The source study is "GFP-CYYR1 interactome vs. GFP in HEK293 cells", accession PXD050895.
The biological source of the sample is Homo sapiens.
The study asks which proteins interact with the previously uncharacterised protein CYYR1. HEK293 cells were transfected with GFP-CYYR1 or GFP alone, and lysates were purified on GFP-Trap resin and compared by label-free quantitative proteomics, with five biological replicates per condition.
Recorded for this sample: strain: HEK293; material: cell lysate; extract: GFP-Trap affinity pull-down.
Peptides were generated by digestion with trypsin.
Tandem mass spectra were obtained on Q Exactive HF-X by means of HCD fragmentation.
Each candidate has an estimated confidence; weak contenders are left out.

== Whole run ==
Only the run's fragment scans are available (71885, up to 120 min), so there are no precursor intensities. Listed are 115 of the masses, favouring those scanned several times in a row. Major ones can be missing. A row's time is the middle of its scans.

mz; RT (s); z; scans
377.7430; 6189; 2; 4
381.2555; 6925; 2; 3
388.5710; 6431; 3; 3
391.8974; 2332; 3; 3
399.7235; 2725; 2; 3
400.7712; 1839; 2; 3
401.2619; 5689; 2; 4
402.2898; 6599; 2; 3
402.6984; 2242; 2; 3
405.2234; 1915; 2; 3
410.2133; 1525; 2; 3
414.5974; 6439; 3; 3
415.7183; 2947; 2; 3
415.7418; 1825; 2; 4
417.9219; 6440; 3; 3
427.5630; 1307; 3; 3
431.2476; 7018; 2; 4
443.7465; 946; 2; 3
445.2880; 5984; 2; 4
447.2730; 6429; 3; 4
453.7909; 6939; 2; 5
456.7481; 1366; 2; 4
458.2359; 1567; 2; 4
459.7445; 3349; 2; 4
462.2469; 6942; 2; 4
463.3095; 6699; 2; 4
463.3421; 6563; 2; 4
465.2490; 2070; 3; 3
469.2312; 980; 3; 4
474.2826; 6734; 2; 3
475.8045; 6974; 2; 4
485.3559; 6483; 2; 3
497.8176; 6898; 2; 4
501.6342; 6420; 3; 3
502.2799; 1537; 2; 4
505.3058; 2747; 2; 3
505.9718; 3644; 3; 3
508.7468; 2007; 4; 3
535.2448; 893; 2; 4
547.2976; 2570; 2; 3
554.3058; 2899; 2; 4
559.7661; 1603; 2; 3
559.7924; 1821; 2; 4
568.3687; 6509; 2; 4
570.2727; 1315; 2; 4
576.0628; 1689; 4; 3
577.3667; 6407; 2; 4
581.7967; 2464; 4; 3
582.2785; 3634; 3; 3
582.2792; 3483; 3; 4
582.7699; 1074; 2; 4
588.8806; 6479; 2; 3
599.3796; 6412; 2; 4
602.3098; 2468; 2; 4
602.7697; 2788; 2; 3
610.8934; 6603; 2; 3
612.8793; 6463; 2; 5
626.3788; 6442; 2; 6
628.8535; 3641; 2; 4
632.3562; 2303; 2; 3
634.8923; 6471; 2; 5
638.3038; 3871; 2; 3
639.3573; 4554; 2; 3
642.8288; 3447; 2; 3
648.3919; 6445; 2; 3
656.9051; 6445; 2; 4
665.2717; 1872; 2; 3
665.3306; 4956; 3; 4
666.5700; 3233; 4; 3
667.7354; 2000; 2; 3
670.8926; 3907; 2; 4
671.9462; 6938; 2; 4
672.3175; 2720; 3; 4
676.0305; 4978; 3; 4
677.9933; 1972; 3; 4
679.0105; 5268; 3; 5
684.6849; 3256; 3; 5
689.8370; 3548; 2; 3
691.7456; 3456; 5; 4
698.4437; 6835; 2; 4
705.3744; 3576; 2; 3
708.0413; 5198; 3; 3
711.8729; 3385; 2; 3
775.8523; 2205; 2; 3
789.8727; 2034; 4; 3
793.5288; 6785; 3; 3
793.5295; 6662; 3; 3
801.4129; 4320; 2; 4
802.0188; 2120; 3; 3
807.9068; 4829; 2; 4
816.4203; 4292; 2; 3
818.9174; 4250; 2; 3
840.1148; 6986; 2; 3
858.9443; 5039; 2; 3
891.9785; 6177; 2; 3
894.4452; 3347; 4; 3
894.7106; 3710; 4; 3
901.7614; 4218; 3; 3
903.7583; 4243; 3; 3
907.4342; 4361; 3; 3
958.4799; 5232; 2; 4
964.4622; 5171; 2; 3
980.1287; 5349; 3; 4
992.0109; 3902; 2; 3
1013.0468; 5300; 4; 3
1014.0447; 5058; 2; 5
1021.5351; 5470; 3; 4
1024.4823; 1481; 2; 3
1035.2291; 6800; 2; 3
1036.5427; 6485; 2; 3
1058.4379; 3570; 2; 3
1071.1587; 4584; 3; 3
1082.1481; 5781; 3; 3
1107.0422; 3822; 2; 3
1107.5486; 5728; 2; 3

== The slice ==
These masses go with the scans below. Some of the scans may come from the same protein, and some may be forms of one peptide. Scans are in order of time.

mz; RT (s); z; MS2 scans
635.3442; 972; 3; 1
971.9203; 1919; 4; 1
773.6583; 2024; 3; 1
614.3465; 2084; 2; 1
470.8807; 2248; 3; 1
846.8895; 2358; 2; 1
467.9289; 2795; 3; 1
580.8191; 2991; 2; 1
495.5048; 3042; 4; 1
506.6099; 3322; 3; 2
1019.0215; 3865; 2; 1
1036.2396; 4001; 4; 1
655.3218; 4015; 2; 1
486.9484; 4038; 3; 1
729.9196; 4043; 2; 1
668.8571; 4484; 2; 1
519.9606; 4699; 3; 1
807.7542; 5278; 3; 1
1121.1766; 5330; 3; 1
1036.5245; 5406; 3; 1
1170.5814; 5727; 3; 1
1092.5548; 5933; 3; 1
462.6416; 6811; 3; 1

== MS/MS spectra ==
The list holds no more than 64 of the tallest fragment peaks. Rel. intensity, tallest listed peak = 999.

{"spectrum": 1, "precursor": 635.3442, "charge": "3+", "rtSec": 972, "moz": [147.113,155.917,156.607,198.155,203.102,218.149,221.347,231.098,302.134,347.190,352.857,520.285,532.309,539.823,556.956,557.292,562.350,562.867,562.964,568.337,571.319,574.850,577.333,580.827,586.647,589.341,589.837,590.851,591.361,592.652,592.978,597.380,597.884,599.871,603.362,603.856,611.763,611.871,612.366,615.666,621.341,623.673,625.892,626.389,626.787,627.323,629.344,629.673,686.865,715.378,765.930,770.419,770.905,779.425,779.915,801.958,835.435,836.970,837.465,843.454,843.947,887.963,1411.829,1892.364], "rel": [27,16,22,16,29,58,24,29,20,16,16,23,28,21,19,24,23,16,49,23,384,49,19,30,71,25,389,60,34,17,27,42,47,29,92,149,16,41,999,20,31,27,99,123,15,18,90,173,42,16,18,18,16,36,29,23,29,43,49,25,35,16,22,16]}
Possible identities:
* RRPRPPNAPSQDGKEAK (good, 90%)
Annotation:
mz,ion
147.11,y1
218.15,y2
347.19,y3
532.31,y5
629.34,b11++
629.67,parent-NH3+++
686.87,b12++
715.38,b13++
770.42,b14-H2O++
770.91,b14-NH3++
779.43,b14++
835.44,b15-NH3++
843.95,b15++

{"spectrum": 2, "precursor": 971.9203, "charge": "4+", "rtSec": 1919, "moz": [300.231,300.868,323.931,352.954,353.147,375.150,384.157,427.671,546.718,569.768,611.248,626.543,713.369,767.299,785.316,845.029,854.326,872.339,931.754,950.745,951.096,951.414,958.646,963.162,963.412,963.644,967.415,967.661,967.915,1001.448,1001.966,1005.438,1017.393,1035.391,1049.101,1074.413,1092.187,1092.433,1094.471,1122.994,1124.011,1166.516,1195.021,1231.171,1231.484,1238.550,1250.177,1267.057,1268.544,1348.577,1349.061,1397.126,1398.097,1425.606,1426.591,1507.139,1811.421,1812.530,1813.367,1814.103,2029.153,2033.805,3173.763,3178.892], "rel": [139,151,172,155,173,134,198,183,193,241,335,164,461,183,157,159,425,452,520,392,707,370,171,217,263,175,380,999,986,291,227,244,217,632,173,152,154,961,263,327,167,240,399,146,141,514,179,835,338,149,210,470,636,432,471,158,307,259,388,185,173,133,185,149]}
Possible identities:
* HGSGSGQSSSYGPYGSGSGWSSSRGPYESGSGHSSGLGHR (good, 90%)
Annotation:
mz,ion
384.16,b9-H2O++
427.67,b10-H2O++
546.72,b12++
569.77,y12++
611.25,b7
713.37,y7
767.30,b9-H2O
785.32,b9
845.03,y26+++
854.33,b10-H2O
872.34,b10
931.75,y28+++
950.75,y29+++
967.42,parent-H2O++++
967.66,parent-NH3++++
967.92,parent-NH3++++ isotope
1001.45,y20++
1017.39,b11-H2O
1035.39,b11
1074.41,b12-H2O
1092.43,b12
1094.47,y21++
1122.99,y22++
1166.52,y23++
1195.02,y24++
1238.55,y25++
1267.06,y26++
1348.58,y27++
1397.13,y28++
1425.61,y29++
1507.14,y30++

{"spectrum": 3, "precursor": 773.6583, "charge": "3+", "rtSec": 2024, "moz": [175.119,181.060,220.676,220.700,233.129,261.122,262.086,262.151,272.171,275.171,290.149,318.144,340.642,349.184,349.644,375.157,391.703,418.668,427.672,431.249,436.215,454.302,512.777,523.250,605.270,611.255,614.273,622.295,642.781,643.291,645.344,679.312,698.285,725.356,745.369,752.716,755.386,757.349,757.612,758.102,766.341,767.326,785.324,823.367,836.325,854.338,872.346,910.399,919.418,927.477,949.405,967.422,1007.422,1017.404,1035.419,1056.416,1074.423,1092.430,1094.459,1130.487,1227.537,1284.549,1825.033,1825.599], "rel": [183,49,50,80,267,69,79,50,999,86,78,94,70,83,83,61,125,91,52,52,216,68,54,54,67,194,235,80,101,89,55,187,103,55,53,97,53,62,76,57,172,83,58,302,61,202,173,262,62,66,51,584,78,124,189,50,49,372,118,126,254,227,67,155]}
Relative to scan 2, the neutral mass is about 1565.70 Da lighter. The peaks in common include that scan's b7, b9, b10 and b12. Moved by the same mass, divided by the ion's charge: scan 2's y28++ to 614.27 (y12++ here).
Possible identities:
* HGSGSGQSSSYGPYGSGSGWSSSR (firm, 99%)
Annotation:
mz,ion
175.12,y1
233.13,internal-PY-CO
261.12,internal-PY
262.15,y2
318.14,internal-YGP
340.64,b8-H2O++
349.18,y3
349.64,b8++
375.16,y7-NH3++
427.67,b10-H2O++
436.22,y4
605.27,y5-NH3
611.26,b7
614.27,y12++
622.30,y5
642.78,y13++
679.31,y6
698.29,b8
766.34,y7
785.32,b9
823.37,y8
854.34,b10-H2O
872.35,b10
910.40,y9
949.41,y10-H2O
967.42,y10
1007.42,a11
1017.40,b11-H2O
1035.42,b11
1074.42,b12-H2O
1092.43,b12
1130.49,y11
1227.54,y12
1284.55,y13

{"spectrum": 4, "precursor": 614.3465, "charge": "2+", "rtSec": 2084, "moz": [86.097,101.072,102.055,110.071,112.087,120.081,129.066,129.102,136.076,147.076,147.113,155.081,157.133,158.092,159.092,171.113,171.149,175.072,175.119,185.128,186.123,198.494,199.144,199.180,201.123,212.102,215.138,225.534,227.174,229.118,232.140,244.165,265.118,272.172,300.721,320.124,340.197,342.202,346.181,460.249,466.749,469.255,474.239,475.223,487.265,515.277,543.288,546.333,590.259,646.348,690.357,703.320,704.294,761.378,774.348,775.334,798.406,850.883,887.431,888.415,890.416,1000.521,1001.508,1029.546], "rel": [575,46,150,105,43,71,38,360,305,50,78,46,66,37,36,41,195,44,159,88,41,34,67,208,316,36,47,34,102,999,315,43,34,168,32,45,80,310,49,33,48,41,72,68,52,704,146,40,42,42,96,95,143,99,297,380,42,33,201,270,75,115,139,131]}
Possible identities:
* VVPGGKFPVDGR (firm, 98%)
Annotation:
mz,ion
112.09,imm(R-NH3)
120.08,imm(F)
158.09,y1-NH3
171.15,a2
175.12,y1
199.14,b2
212.10,internal-PGG
232.14,y2
340.20,internal-PGGK
466.75,y9++
487.27,internal-PGGKF
515.28,y10++
543.29,y5
690.36,y6
1029.55,y10

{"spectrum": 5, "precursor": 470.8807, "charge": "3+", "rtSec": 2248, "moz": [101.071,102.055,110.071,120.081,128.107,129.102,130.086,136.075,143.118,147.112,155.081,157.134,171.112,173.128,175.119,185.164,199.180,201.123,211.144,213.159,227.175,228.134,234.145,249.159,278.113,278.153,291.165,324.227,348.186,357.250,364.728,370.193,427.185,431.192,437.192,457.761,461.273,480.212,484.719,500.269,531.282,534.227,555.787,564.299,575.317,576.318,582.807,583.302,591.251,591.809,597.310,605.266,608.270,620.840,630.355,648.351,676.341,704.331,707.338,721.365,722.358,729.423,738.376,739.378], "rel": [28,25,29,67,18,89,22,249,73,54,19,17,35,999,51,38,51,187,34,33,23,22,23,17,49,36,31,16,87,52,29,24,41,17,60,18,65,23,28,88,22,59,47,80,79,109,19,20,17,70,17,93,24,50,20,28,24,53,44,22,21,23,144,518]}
Possible identities: unidentified
Part of the spectrum fits: SLYNLGGSK (2+), giving y1 147.11, b2 201.12, y2 234.15, y3 291.17, y4 348.19, y5 461.27, y6 575.32, y7 738.38

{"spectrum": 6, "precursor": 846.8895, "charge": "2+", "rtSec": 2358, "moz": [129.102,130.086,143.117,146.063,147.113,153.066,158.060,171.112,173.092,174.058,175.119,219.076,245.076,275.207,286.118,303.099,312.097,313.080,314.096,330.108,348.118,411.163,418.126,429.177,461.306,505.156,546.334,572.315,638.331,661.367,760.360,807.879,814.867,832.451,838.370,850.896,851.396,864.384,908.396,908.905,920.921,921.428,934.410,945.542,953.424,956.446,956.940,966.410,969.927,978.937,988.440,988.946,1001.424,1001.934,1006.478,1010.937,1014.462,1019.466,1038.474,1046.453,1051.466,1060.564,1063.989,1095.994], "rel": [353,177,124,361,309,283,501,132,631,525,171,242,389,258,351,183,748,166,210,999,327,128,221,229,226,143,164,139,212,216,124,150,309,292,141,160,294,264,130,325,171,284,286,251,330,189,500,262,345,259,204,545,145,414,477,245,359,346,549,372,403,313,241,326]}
Possible identities:
* [Acetyl]-MEDSQDLNEQSVKK (firm, 99%)
Annotation:
mz,ion
129.10,y1-H2O
130.09,y1-NH3
146.06,a1
147.11,y1
174.06,b1
275.21,y2
303.10,b2
418.13,b3
461.31,y4
505.16,b4
638.33,y11++
760.36,y13++
832.45,y7
838.37,parent-NH3++
945.54,y8
1060.56,y9

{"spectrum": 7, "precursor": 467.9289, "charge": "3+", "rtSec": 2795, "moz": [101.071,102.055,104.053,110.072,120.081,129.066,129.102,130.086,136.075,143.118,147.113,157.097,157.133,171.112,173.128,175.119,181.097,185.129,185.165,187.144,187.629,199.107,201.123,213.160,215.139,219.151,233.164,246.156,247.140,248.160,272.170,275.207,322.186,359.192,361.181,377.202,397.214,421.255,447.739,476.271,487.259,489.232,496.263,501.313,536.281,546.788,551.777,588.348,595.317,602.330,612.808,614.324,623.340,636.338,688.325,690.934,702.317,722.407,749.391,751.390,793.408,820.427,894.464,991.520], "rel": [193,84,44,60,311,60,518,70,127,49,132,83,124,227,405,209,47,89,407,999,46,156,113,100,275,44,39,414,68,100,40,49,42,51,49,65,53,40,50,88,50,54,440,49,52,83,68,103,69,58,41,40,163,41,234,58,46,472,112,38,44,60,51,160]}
Possible identities:
* VLPTPTEKDVFR (firm, 99%)
Annotation:
mz,ion
102.06,imm(E)
120.08,imm(F)
175.12,y1
185.17,a2
213.16,b2
322.19,y2
359.19,internal-TEK
397.21,y6++
421.26,y3
447.74,y7++
487.26,y8-H2O++
496.26,y8++
536.28,y4
546.79,y9++
595.32,y10++
894.46,y7
991.52,y8
Apparently also in the isolation window: TIVFVETK (2+), giving y1 147.11, b2 215.14, y2 248.16, y3 377.20, y4 476.27, y5 623.34, y6 722.41

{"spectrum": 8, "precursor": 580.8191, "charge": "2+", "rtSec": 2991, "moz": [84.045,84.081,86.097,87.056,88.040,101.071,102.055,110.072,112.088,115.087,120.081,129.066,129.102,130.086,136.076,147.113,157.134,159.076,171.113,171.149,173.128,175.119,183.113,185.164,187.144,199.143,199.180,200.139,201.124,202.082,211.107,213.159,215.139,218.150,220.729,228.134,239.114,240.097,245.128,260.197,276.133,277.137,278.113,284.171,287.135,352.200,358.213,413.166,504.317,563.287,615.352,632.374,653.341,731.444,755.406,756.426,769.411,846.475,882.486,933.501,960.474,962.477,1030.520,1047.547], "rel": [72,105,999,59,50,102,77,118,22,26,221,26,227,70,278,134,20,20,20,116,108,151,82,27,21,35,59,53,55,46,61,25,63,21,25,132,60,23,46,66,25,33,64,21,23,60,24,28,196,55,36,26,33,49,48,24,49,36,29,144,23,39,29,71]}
Possible identities:
* INSDVQPFIK (firm, 99%)
Annotation:
mz,ion
84.05,imm(Q-NH3)
84.08,imm(K-NH3)
86.10,imm(L/I)
87.06,imm(N)
88.04,imm(D)
101.07,imm(Q)
120.08,imm(F)
129.10,y1-H2O
130.09,y1-NH3
147.11,y1
200.14,a2
202.08,internal-NS
211.11,b2-NH3
228.13,b2
245.13,internal-PF
260.20,y2
358.21,internal-PFI
413.17,b4-NH3
504.32,y4
615.35,y5-NH3
632.37,y5
731.44,y6
846.48,y7
933.50,y8
1030.52,y9-NH3
1047.55,y9

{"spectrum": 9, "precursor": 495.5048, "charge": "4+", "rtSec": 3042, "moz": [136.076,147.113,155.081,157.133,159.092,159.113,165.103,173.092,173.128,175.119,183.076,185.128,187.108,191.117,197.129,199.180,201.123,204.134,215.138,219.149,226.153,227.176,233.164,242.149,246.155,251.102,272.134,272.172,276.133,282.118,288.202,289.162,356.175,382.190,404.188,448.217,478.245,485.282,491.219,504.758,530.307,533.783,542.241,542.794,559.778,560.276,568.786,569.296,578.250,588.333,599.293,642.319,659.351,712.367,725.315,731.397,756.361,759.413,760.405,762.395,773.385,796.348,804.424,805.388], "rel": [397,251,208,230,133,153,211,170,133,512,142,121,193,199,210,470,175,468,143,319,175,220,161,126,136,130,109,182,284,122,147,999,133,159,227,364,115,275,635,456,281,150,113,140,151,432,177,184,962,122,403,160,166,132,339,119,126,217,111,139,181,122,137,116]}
Possible identities:
* FVGHTKDVLSVAFSSDNR (good, 90%)
Annotation:
mz,ion
175.12,y1
219.15,a2
272.13,y2-NH3
289.16,y2
404.19,y3
448.22,y8++
491.22,y4
533.78,b10-H2O++
542.79,b10++
578.25,y5
725.32,y6

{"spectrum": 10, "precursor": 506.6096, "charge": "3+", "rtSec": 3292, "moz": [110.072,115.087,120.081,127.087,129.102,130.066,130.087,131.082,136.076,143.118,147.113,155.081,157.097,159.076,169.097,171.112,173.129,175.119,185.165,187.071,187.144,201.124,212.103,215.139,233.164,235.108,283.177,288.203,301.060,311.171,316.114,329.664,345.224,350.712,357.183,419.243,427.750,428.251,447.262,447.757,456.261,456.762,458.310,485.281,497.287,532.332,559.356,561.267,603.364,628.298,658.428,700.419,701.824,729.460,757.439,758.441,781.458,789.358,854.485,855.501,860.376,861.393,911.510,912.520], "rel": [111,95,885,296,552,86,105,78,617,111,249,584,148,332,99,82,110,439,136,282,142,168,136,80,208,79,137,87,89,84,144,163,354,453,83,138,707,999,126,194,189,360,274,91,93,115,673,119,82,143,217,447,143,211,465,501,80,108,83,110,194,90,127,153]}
Possible identities:
* YGKDPPMAVTLGLR (firm, 99%)
Annotation:
mz,ion
136.08,imm(Y)
175.12,y1
288.20,y2
329.66,b6++
345.22,y3
458.31,y4
559.36,y5
561.27,b5
658.43,y6
729.46,y7
789.36,b7
Apparently also in the isolation window: VGPGPALMLR (2+), giving b2 157.10, b4 311.17, y3 419.24, y5 603.36, y6 700.42, y7 757.44, y9 911.51

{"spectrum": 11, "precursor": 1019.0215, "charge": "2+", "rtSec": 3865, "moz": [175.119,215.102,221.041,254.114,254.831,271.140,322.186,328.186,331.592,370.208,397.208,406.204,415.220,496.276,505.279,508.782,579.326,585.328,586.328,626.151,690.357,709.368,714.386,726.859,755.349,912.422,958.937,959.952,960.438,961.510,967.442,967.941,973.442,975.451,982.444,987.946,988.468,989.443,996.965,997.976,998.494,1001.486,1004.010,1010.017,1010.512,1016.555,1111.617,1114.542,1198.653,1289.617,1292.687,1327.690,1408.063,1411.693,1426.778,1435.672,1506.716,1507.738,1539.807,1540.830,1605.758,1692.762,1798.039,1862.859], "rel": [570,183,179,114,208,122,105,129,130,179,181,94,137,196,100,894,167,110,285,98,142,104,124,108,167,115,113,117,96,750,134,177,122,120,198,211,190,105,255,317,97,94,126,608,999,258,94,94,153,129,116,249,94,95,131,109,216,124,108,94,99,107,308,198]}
Possible identities:
* DVLSVAFSSDNRQIVSGSR (firm, 99%)
Annotation:
mz,ion
175.12,y1
215.10,b2
328.19,b3
397.21,b4-H2O
406.20,y4
415.22,b4
496.28,b5-H2O
505.28,y5
508.78,y9++
585.33,b6
714.39,b7-H2O
726.86,y13++
961.51,y18++
1010.02,parent-H2O++
1010.51,parent-NH3++
1016.56,y9
1114.54,y10-NH3
1435.67,y13-NH3
1506.72,y14-NH3

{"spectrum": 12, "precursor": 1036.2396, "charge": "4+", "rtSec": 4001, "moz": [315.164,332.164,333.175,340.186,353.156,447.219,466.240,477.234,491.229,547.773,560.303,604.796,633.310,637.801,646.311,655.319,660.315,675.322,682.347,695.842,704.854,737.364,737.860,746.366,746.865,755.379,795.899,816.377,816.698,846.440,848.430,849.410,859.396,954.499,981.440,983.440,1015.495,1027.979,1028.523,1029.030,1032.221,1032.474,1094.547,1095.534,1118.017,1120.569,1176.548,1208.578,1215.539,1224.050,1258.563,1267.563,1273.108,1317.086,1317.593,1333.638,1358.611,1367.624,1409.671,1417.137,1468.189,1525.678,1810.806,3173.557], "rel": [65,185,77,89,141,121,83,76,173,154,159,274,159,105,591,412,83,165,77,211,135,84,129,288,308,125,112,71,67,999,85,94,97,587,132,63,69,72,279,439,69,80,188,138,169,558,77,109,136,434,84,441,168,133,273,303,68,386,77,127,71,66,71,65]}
Possible identities:
* TNHIGHTGYLNTVTVSPDGSLCASGGKD[Dehydrated]GQAM[Oxidation]LWDLNEGK (speculative, 15%)
* TNHIGHTGYLNTVTVSPDGSLCAS[Dehydrated]GGKDGQAM[Oxidation]LWDLNEGK (speculative, 10%)
* TNHIGHTGYLNTVTVSPDGS[Dehydrated]LCASGGKDGQAM[Oxidation]LWDLNEGK (speculative, 10%)
Annotation (first sequence):
mz,ion
315.16,y3-H2O
332.16,internal-AM[Oxidation]L
333.18,y3
353.16,b3
447.22,y4
466.24,b4
491.23,b9++
547.77,b10++
560.30,y5
604.80,b11++
646.31,b12-H2O++
655.32,b12++
660.32,b6
675.32,y6
695.84,b13-H2O++
704.85,b13++
746.37,b14-H2O++
746.87,b14-NH3++
755.38,b14++
795.90,b15-H2O++
816.38,y24+++
848.43,b16++
981.44,b9
1094.55,b10
1118.02,y22++
1208.58,b11
1215.54,y24-NH3++
1224.05,y24++
1258.56,y25-H2O++
1267.56,y25++
1317.09,y26++
1317.59,y26++ isotope
1358.61,y27-H2O++
1367.62,y27++
1417.14,y28++

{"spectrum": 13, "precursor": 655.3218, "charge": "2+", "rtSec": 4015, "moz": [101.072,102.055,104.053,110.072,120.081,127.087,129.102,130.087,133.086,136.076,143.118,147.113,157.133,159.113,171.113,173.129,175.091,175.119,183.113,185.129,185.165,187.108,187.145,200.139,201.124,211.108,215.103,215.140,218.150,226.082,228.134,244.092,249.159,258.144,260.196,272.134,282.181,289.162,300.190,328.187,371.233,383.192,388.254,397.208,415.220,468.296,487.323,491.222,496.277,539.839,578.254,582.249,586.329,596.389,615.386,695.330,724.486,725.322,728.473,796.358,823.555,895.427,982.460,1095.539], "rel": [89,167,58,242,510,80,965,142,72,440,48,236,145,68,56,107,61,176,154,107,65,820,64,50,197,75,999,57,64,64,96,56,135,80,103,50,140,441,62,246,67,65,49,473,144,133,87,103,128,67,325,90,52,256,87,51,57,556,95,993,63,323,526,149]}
Against scan 9, this peptide measures about 669.36 Da lighter. The peaks in common include that scan's y1, y2, y4, y5 and y6.
Possible identities:
* DVLSVAFSSDNR (firm, 99%)
Annotation:
mz,ion
120.08,imm(F)
143.12,internal-VA-CO
171.11,internal-VA
173.13,internal-LS-CO
175.12,y1
183.11,internal-LS-H2O
187.11,a2
201.12,internal-LS
215.10,b2
258.14,internal-SVA
272.13,y2-NH3
289.16,y2
300.19,a3
328.19,b3
397.21,b4-H2O
415.22,b4
491.22,y4
496.28,b5-H2O
578.25,y5
725.32,y6
796.36,y7
895.43,y8
982.46,y9
1095.54,y10

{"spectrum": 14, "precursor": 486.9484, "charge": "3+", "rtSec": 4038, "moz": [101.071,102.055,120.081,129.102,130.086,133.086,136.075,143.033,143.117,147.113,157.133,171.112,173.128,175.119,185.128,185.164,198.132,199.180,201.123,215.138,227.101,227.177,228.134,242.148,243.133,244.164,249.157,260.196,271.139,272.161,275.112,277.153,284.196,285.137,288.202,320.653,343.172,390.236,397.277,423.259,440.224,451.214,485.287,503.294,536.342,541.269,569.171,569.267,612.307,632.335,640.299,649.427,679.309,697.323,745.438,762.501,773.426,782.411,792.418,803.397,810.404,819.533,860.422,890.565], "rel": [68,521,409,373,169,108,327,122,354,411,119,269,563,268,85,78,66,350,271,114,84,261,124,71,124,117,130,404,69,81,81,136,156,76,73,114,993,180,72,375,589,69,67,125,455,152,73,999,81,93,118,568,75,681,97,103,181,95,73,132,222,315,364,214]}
Possible identities:
* RADPEAGLLLYLK (firm, 99%)
Annotation:
mz,ion
102.06,imm(E)
129.10,y1-H2O
130.09,y1-NH3
136.08,imm(Y)
143.12,internal-GL-CO
147.11,y1
171.11,internal-GL
199.18,internal-LL-CO
227.10,internal-PE
227.18,internal-LL
242.15,internal-AGL
249.16,internal-LY-CO
260.20,y2
277.15,internal-LY
284.20,internal-GLL
285.14,b5++
320.65,b6++
343.17,b3
390.24,internal-LLY
397.28,internal-GLLL
423.26,y3
440.22,b4
536.34,y4
541.27,a5
569.27,b5
612.31,a6
640.30,b6
649.43,y5
679.31,b7-H2O
697.32,b7
762.50,y6
782.41,a8
810.40,b8
819.53,y7
890.57,y8

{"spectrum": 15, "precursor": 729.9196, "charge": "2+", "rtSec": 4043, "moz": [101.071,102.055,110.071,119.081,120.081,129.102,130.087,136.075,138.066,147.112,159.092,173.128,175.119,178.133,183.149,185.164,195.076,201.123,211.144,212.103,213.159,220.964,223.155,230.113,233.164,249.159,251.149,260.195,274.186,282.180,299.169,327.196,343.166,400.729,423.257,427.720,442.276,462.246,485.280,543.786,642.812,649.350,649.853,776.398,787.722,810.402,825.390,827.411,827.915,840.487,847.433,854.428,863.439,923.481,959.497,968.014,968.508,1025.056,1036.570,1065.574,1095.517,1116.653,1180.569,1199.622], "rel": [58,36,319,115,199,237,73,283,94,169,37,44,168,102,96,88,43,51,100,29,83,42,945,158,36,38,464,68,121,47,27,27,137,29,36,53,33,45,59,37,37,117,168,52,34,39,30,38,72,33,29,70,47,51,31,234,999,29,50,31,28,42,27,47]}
The same neutral mass as scan 14, at another charge and at about the same time. Recurring here: scan 14's b3, b8, y1, y2 and y3.
Possible identities:
* RADPEAGLLLYLK (good, 90%)
Annotation:
mz,ion
102.06,imm(E)
129.10,y1-H2O
130.09,y1-NH3
136.08,imm(Y)
147.11,y1
260.20,y2
343.17,b3
423.26,y3
462.25,b9++
810.40,b8
923.48,b9
1036.57,b10
1116.65,y10
1199.62,b11

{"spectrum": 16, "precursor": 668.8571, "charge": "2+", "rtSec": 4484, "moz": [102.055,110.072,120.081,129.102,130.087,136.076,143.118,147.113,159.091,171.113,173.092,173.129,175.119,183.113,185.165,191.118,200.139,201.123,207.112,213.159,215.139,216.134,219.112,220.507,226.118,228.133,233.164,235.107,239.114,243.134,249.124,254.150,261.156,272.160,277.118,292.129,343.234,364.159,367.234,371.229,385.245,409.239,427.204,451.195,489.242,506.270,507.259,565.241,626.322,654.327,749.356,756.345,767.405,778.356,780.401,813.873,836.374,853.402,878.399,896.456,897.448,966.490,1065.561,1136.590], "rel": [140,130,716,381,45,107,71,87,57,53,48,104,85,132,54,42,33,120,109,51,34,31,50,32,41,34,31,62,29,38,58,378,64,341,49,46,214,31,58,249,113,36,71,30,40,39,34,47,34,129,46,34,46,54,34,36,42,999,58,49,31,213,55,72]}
Possible identities:
* VTAVIPCFPYAR (firm, 99%)
Annotation:
mz,ion
120.08,imm(F)
136.08,imm(Y)
143.12,internal-AV-CO
171.11,internal-AV
173.09,internal-TA
173.13,a2
175.12,y1
183.11,b2-H2O
185.17,internal-VI-CO
201.12,b2
207.11,internal-YA-CO
213.16,internal-VI
235.11,internal-YA
254.15,b3-H2O
272.16,b3
343.23,a4
371.23,b4
385.25,internal-TAVI
427.20,y7++
489.24,y4-NH3
506.27,y4
756.35,y6
836.37,y7-NH3
853.40,y7
966.49,y8
1065.56,y9
1136.59,y10
Apparently also in the isolation window: SKGYAFIEFASFEDAKEALNSCNK (4+), giving y1 147.11, b2 216.13, y2 261.16, y4 451.20, b5 507.26, y5 565.24, b6 654.33, y7 749.36, b7 767.41, y8 878.40, b8 896.46

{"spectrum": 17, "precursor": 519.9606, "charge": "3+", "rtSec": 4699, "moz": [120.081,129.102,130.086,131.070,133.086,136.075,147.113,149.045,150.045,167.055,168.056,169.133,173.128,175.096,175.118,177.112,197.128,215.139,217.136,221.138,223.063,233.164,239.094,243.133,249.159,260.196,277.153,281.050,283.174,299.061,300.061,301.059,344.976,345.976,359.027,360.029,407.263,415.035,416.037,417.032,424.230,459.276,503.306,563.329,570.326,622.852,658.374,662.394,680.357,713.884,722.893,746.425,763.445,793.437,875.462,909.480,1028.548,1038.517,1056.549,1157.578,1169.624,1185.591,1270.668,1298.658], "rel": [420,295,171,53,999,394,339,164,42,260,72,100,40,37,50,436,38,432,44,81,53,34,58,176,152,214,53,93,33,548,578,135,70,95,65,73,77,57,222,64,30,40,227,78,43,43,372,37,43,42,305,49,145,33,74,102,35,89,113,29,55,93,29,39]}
Possible identities:
* LEALREYLYFLK (firm, 99%)
Annotation:
mz,ion
120.08,imm(F)
129.10,y1-H2O
130.09,y1-NH3
136.08,imm(Y)
147.11,y1
215.14,a2
243.13,b2
260.20,y2
277.15,y4-NH3++
283.17,b5-H2O++
407.26,y3
570.33,y4
622.85,y9++
658.37,y10++
713.88,y11-H2O++
722.89,y11++
875.46,b7

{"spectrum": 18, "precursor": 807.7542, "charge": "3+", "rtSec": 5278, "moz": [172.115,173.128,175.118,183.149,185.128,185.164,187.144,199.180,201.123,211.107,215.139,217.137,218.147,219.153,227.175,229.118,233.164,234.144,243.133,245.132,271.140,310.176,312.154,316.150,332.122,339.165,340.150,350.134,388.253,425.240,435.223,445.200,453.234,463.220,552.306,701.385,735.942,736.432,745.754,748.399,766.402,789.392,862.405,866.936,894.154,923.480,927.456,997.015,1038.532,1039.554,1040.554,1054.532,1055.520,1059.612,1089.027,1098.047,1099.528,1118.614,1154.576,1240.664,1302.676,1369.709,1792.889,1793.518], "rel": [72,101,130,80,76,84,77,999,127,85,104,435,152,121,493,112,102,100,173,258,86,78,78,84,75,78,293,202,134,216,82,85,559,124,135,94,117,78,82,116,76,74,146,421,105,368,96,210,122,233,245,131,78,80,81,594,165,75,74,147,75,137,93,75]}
Possible identities:
* LLSDFLDSEVSELRTGAAEGLAK (good, 90%)
Annotation:
mz,ion
199.18,a2
201.12,y2-NH3
218.15,y2
227.18,b2
316.15,internal-LSD
332.12,internal-SDF-H2O
350.13,internal-SDF
388.25,y4
463.22,internal-LSDF
701.39,y14++
866.94,y17++
923.48,y18++
997.02,y19++
1054.53,y20++
1089.03,y21-H2O++
1098.05,y21++
1154.58,y22++
1302.68,y13

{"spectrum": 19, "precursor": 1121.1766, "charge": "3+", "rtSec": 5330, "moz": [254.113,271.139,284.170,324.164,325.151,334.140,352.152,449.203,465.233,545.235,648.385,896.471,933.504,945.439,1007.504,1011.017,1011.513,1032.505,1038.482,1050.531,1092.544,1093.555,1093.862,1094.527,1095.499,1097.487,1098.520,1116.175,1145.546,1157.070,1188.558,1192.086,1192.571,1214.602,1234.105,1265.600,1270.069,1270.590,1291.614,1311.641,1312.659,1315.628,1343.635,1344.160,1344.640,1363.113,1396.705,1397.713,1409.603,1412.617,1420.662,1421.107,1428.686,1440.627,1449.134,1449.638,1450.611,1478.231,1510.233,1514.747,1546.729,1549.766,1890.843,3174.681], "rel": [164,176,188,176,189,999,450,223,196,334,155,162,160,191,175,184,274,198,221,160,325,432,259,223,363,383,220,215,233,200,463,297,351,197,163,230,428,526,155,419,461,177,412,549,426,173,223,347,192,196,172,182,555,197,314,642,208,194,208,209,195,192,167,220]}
Possible identities:
* STYLGDWYSVNWMEDSDVEDLTKETLHK (good, 90%)
Annotation:
mz,ion
284.17,y2
334.14,b3-H2O
352.15,b3
449.20,internal-YLGD
465.23,b4
945.44,y16++
1038.48,y17++
1095.50,y18++
1188.56,y20++
1270.07,y21++
1363.11,y22++
1420.66,y23++
1440.63,y24-NH3++
1449.13,y24++
1449.64,y24++ isotope
1514.75,y13

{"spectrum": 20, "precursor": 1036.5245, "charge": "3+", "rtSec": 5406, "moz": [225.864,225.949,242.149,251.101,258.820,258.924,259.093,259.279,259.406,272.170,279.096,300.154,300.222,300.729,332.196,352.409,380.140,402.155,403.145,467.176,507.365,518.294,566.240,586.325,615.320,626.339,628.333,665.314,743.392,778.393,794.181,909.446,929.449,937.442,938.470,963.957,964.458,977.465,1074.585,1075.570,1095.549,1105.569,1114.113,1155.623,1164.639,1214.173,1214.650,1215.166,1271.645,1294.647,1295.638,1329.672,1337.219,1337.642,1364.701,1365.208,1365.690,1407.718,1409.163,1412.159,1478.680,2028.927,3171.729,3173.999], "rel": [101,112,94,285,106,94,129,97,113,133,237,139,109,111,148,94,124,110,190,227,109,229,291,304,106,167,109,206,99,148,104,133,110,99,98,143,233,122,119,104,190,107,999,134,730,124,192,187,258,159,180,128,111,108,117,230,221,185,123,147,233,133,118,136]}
Possible identities:
* DYTGEDVTPQNFLAVLRGDAEAVKGIGSGK (tentative, 60%)
Annotation:
mz,ion
251.10,a2
279.10,b2
300.15,internal-EAV
332.20,internal-FLA
380.14,b3
403.15,internal-TGED
518.29,y6
1114.11,y22++
1155.62,y23-H2O++
1164.64,y23++
1214.17,y24++
1295.64,b24++
1364.70,y27++
1365.21,y27++ isotope

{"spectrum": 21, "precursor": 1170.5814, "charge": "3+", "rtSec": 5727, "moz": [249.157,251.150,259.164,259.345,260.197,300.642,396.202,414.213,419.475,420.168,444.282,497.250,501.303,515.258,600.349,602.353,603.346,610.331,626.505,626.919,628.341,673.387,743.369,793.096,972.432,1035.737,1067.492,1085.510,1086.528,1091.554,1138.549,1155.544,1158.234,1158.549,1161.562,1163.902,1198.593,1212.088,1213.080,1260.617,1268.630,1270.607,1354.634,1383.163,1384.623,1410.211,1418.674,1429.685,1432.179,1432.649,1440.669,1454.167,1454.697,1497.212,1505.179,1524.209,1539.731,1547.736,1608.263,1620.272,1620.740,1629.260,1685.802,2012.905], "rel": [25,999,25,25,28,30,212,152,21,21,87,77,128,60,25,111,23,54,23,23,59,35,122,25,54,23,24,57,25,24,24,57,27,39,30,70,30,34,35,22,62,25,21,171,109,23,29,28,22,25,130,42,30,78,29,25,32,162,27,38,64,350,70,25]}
Possible identities:
* HLYTLDGGDIINALCFSPNRYWLCAATGPSIK (good, 90%)
Annotation:
mz,ion
251.15,b2
260.20,y2
396.20,b3-H2O
414.21,b3
444.28,y4
497.25,b4-H2O
501.30,y5
515.26,b4
600.35,a5
602.35,y6
610.33,b5-H2O
628.34,b5
673.39,y7
743.37,b6
972.43,b9
1085.51,b10
1198.59,b11
1454.70,b26++

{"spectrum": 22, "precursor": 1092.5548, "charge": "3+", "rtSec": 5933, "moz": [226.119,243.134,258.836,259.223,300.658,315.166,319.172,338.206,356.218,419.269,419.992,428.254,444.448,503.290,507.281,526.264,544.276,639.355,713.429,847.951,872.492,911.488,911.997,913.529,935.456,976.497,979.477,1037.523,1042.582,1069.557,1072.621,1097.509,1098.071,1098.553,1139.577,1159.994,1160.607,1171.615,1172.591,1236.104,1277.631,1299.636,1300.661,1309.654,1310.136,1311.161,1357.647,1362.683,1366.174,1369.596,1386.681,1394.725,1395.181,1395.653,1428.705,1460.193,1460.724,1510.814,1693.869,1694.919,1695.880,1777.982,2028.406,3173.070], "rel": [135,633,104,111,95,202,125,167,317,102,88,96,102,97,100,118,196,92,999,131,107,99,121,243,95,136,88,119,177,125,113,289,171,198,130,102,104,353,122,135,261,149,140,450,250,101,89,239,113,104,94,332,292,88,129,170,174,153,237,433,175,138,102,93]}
Possible identities: unknown

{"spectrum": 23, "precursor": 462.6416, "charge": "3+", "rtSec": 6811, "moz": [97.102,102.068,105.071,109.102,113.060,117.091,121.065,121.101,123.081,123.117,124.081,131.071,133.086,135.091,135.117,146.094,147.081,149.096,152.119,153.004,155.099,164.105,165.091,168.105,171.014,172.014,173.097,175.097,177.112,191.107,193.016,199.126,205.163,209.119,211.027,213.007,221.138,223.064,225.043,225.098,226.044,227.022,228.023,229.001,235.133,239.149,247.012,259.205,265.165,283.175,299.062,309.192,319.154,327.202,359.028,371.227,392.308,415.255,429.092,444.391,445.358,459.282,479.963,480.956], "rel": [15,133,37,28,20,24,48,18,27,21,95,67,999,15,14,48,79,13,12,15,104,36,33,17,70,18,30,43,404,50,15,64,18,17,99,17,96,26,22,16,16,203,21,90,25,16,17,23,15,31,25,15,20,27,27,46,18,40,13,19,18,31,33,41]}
Possible identities: no confident match

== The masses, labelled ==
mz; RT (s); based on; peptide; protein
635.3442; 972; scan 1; RRPRPPNAPSQDGKEAK; YBX3
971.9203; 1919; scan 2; HGSGSGQSSSYGPYGSGSGWSSSRGPYESGSGHSSGLGHR; HRNR, a contaminant
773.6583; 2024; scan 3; HGSGSGQSSSYGPYGSGSGWSSSR; HRNR, a contaminant
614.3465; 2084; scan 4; VVPGGKFPVDGR; ATP7A
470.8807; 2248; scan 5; not assigned; -
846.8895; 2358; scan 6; [Acetyl]-MEDSQDLNEQSVKK; EYA4
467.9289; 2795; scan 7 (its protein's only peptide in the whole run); VLPTPTEKDVFR; POLL (rests on one peptide)
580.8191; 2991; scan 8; INSDVQPFIK; PDSS2
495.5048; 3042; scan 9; FVGHTKDVLSVAFSSDNR; RACK1
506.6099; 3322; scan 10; YGKDPPMAVTLGLR; EYA4
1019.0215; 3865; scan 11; DVLSVAFSSDNRQIVSGSR; RACK1
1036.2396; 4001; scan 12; TNHIGHTGYLNTVTVSPDGSLCASGGKD[Dehydrated]GQAM[Oxidation]LWDLNEGK (only a guess); RACK1, if the peptide is right
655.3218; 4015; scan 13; DVLSVAFSSDNR; RACK1
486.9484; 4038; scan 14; RADPEAGLLLYLK; DNA2
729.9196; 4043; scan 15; RADPEAGLLLYLK; DNA2
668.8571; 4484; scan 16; VTAVIPCFPYAR; PRPS1 (or a close relative)
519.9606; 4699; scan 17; LEALREYLYFLK; KRT78 (or a close relative), a contaminant
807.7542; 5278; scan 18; LLSDFLDSEVSELRTGAAEGLAK; NCAPG
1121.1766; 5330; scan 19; STYLGDWYSVNWMEDSDVEDLTKETLHK; LGMN
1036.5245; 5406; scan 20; DYTGEDVTPQNFLAVLRGDAEAVKGIGSGK (uncertain); LGMN, if the peptide is right
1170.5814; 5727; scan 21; HLYTLDGGDIINALCFSPNRYWLCAATGPSIK; RACK1
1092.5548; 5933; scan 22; not assigned; -
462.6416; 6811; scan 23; not assigned; -

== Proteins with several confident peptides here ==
- Scans 2 and 3: 2 peptides of Hornerin (HRNR, Q86YZ3), a common contaminant. These scans cover residues 1954-1993 of its 2850 residues.
- Scans 6 and 10: 2 peptides of Protein phosphatase EYA4 (EYA4, O95677). These scans cover residues 1-14 and 395-408 of its 639 residues.
- Scans 9, 11, 13 and 21: 4 peptides of Small ribosomal subunit protein RACK1 (RACK1, P63244). These scans cover residues 101-125 and 226-257 of its 317 residues. Scan 12 may belong here too.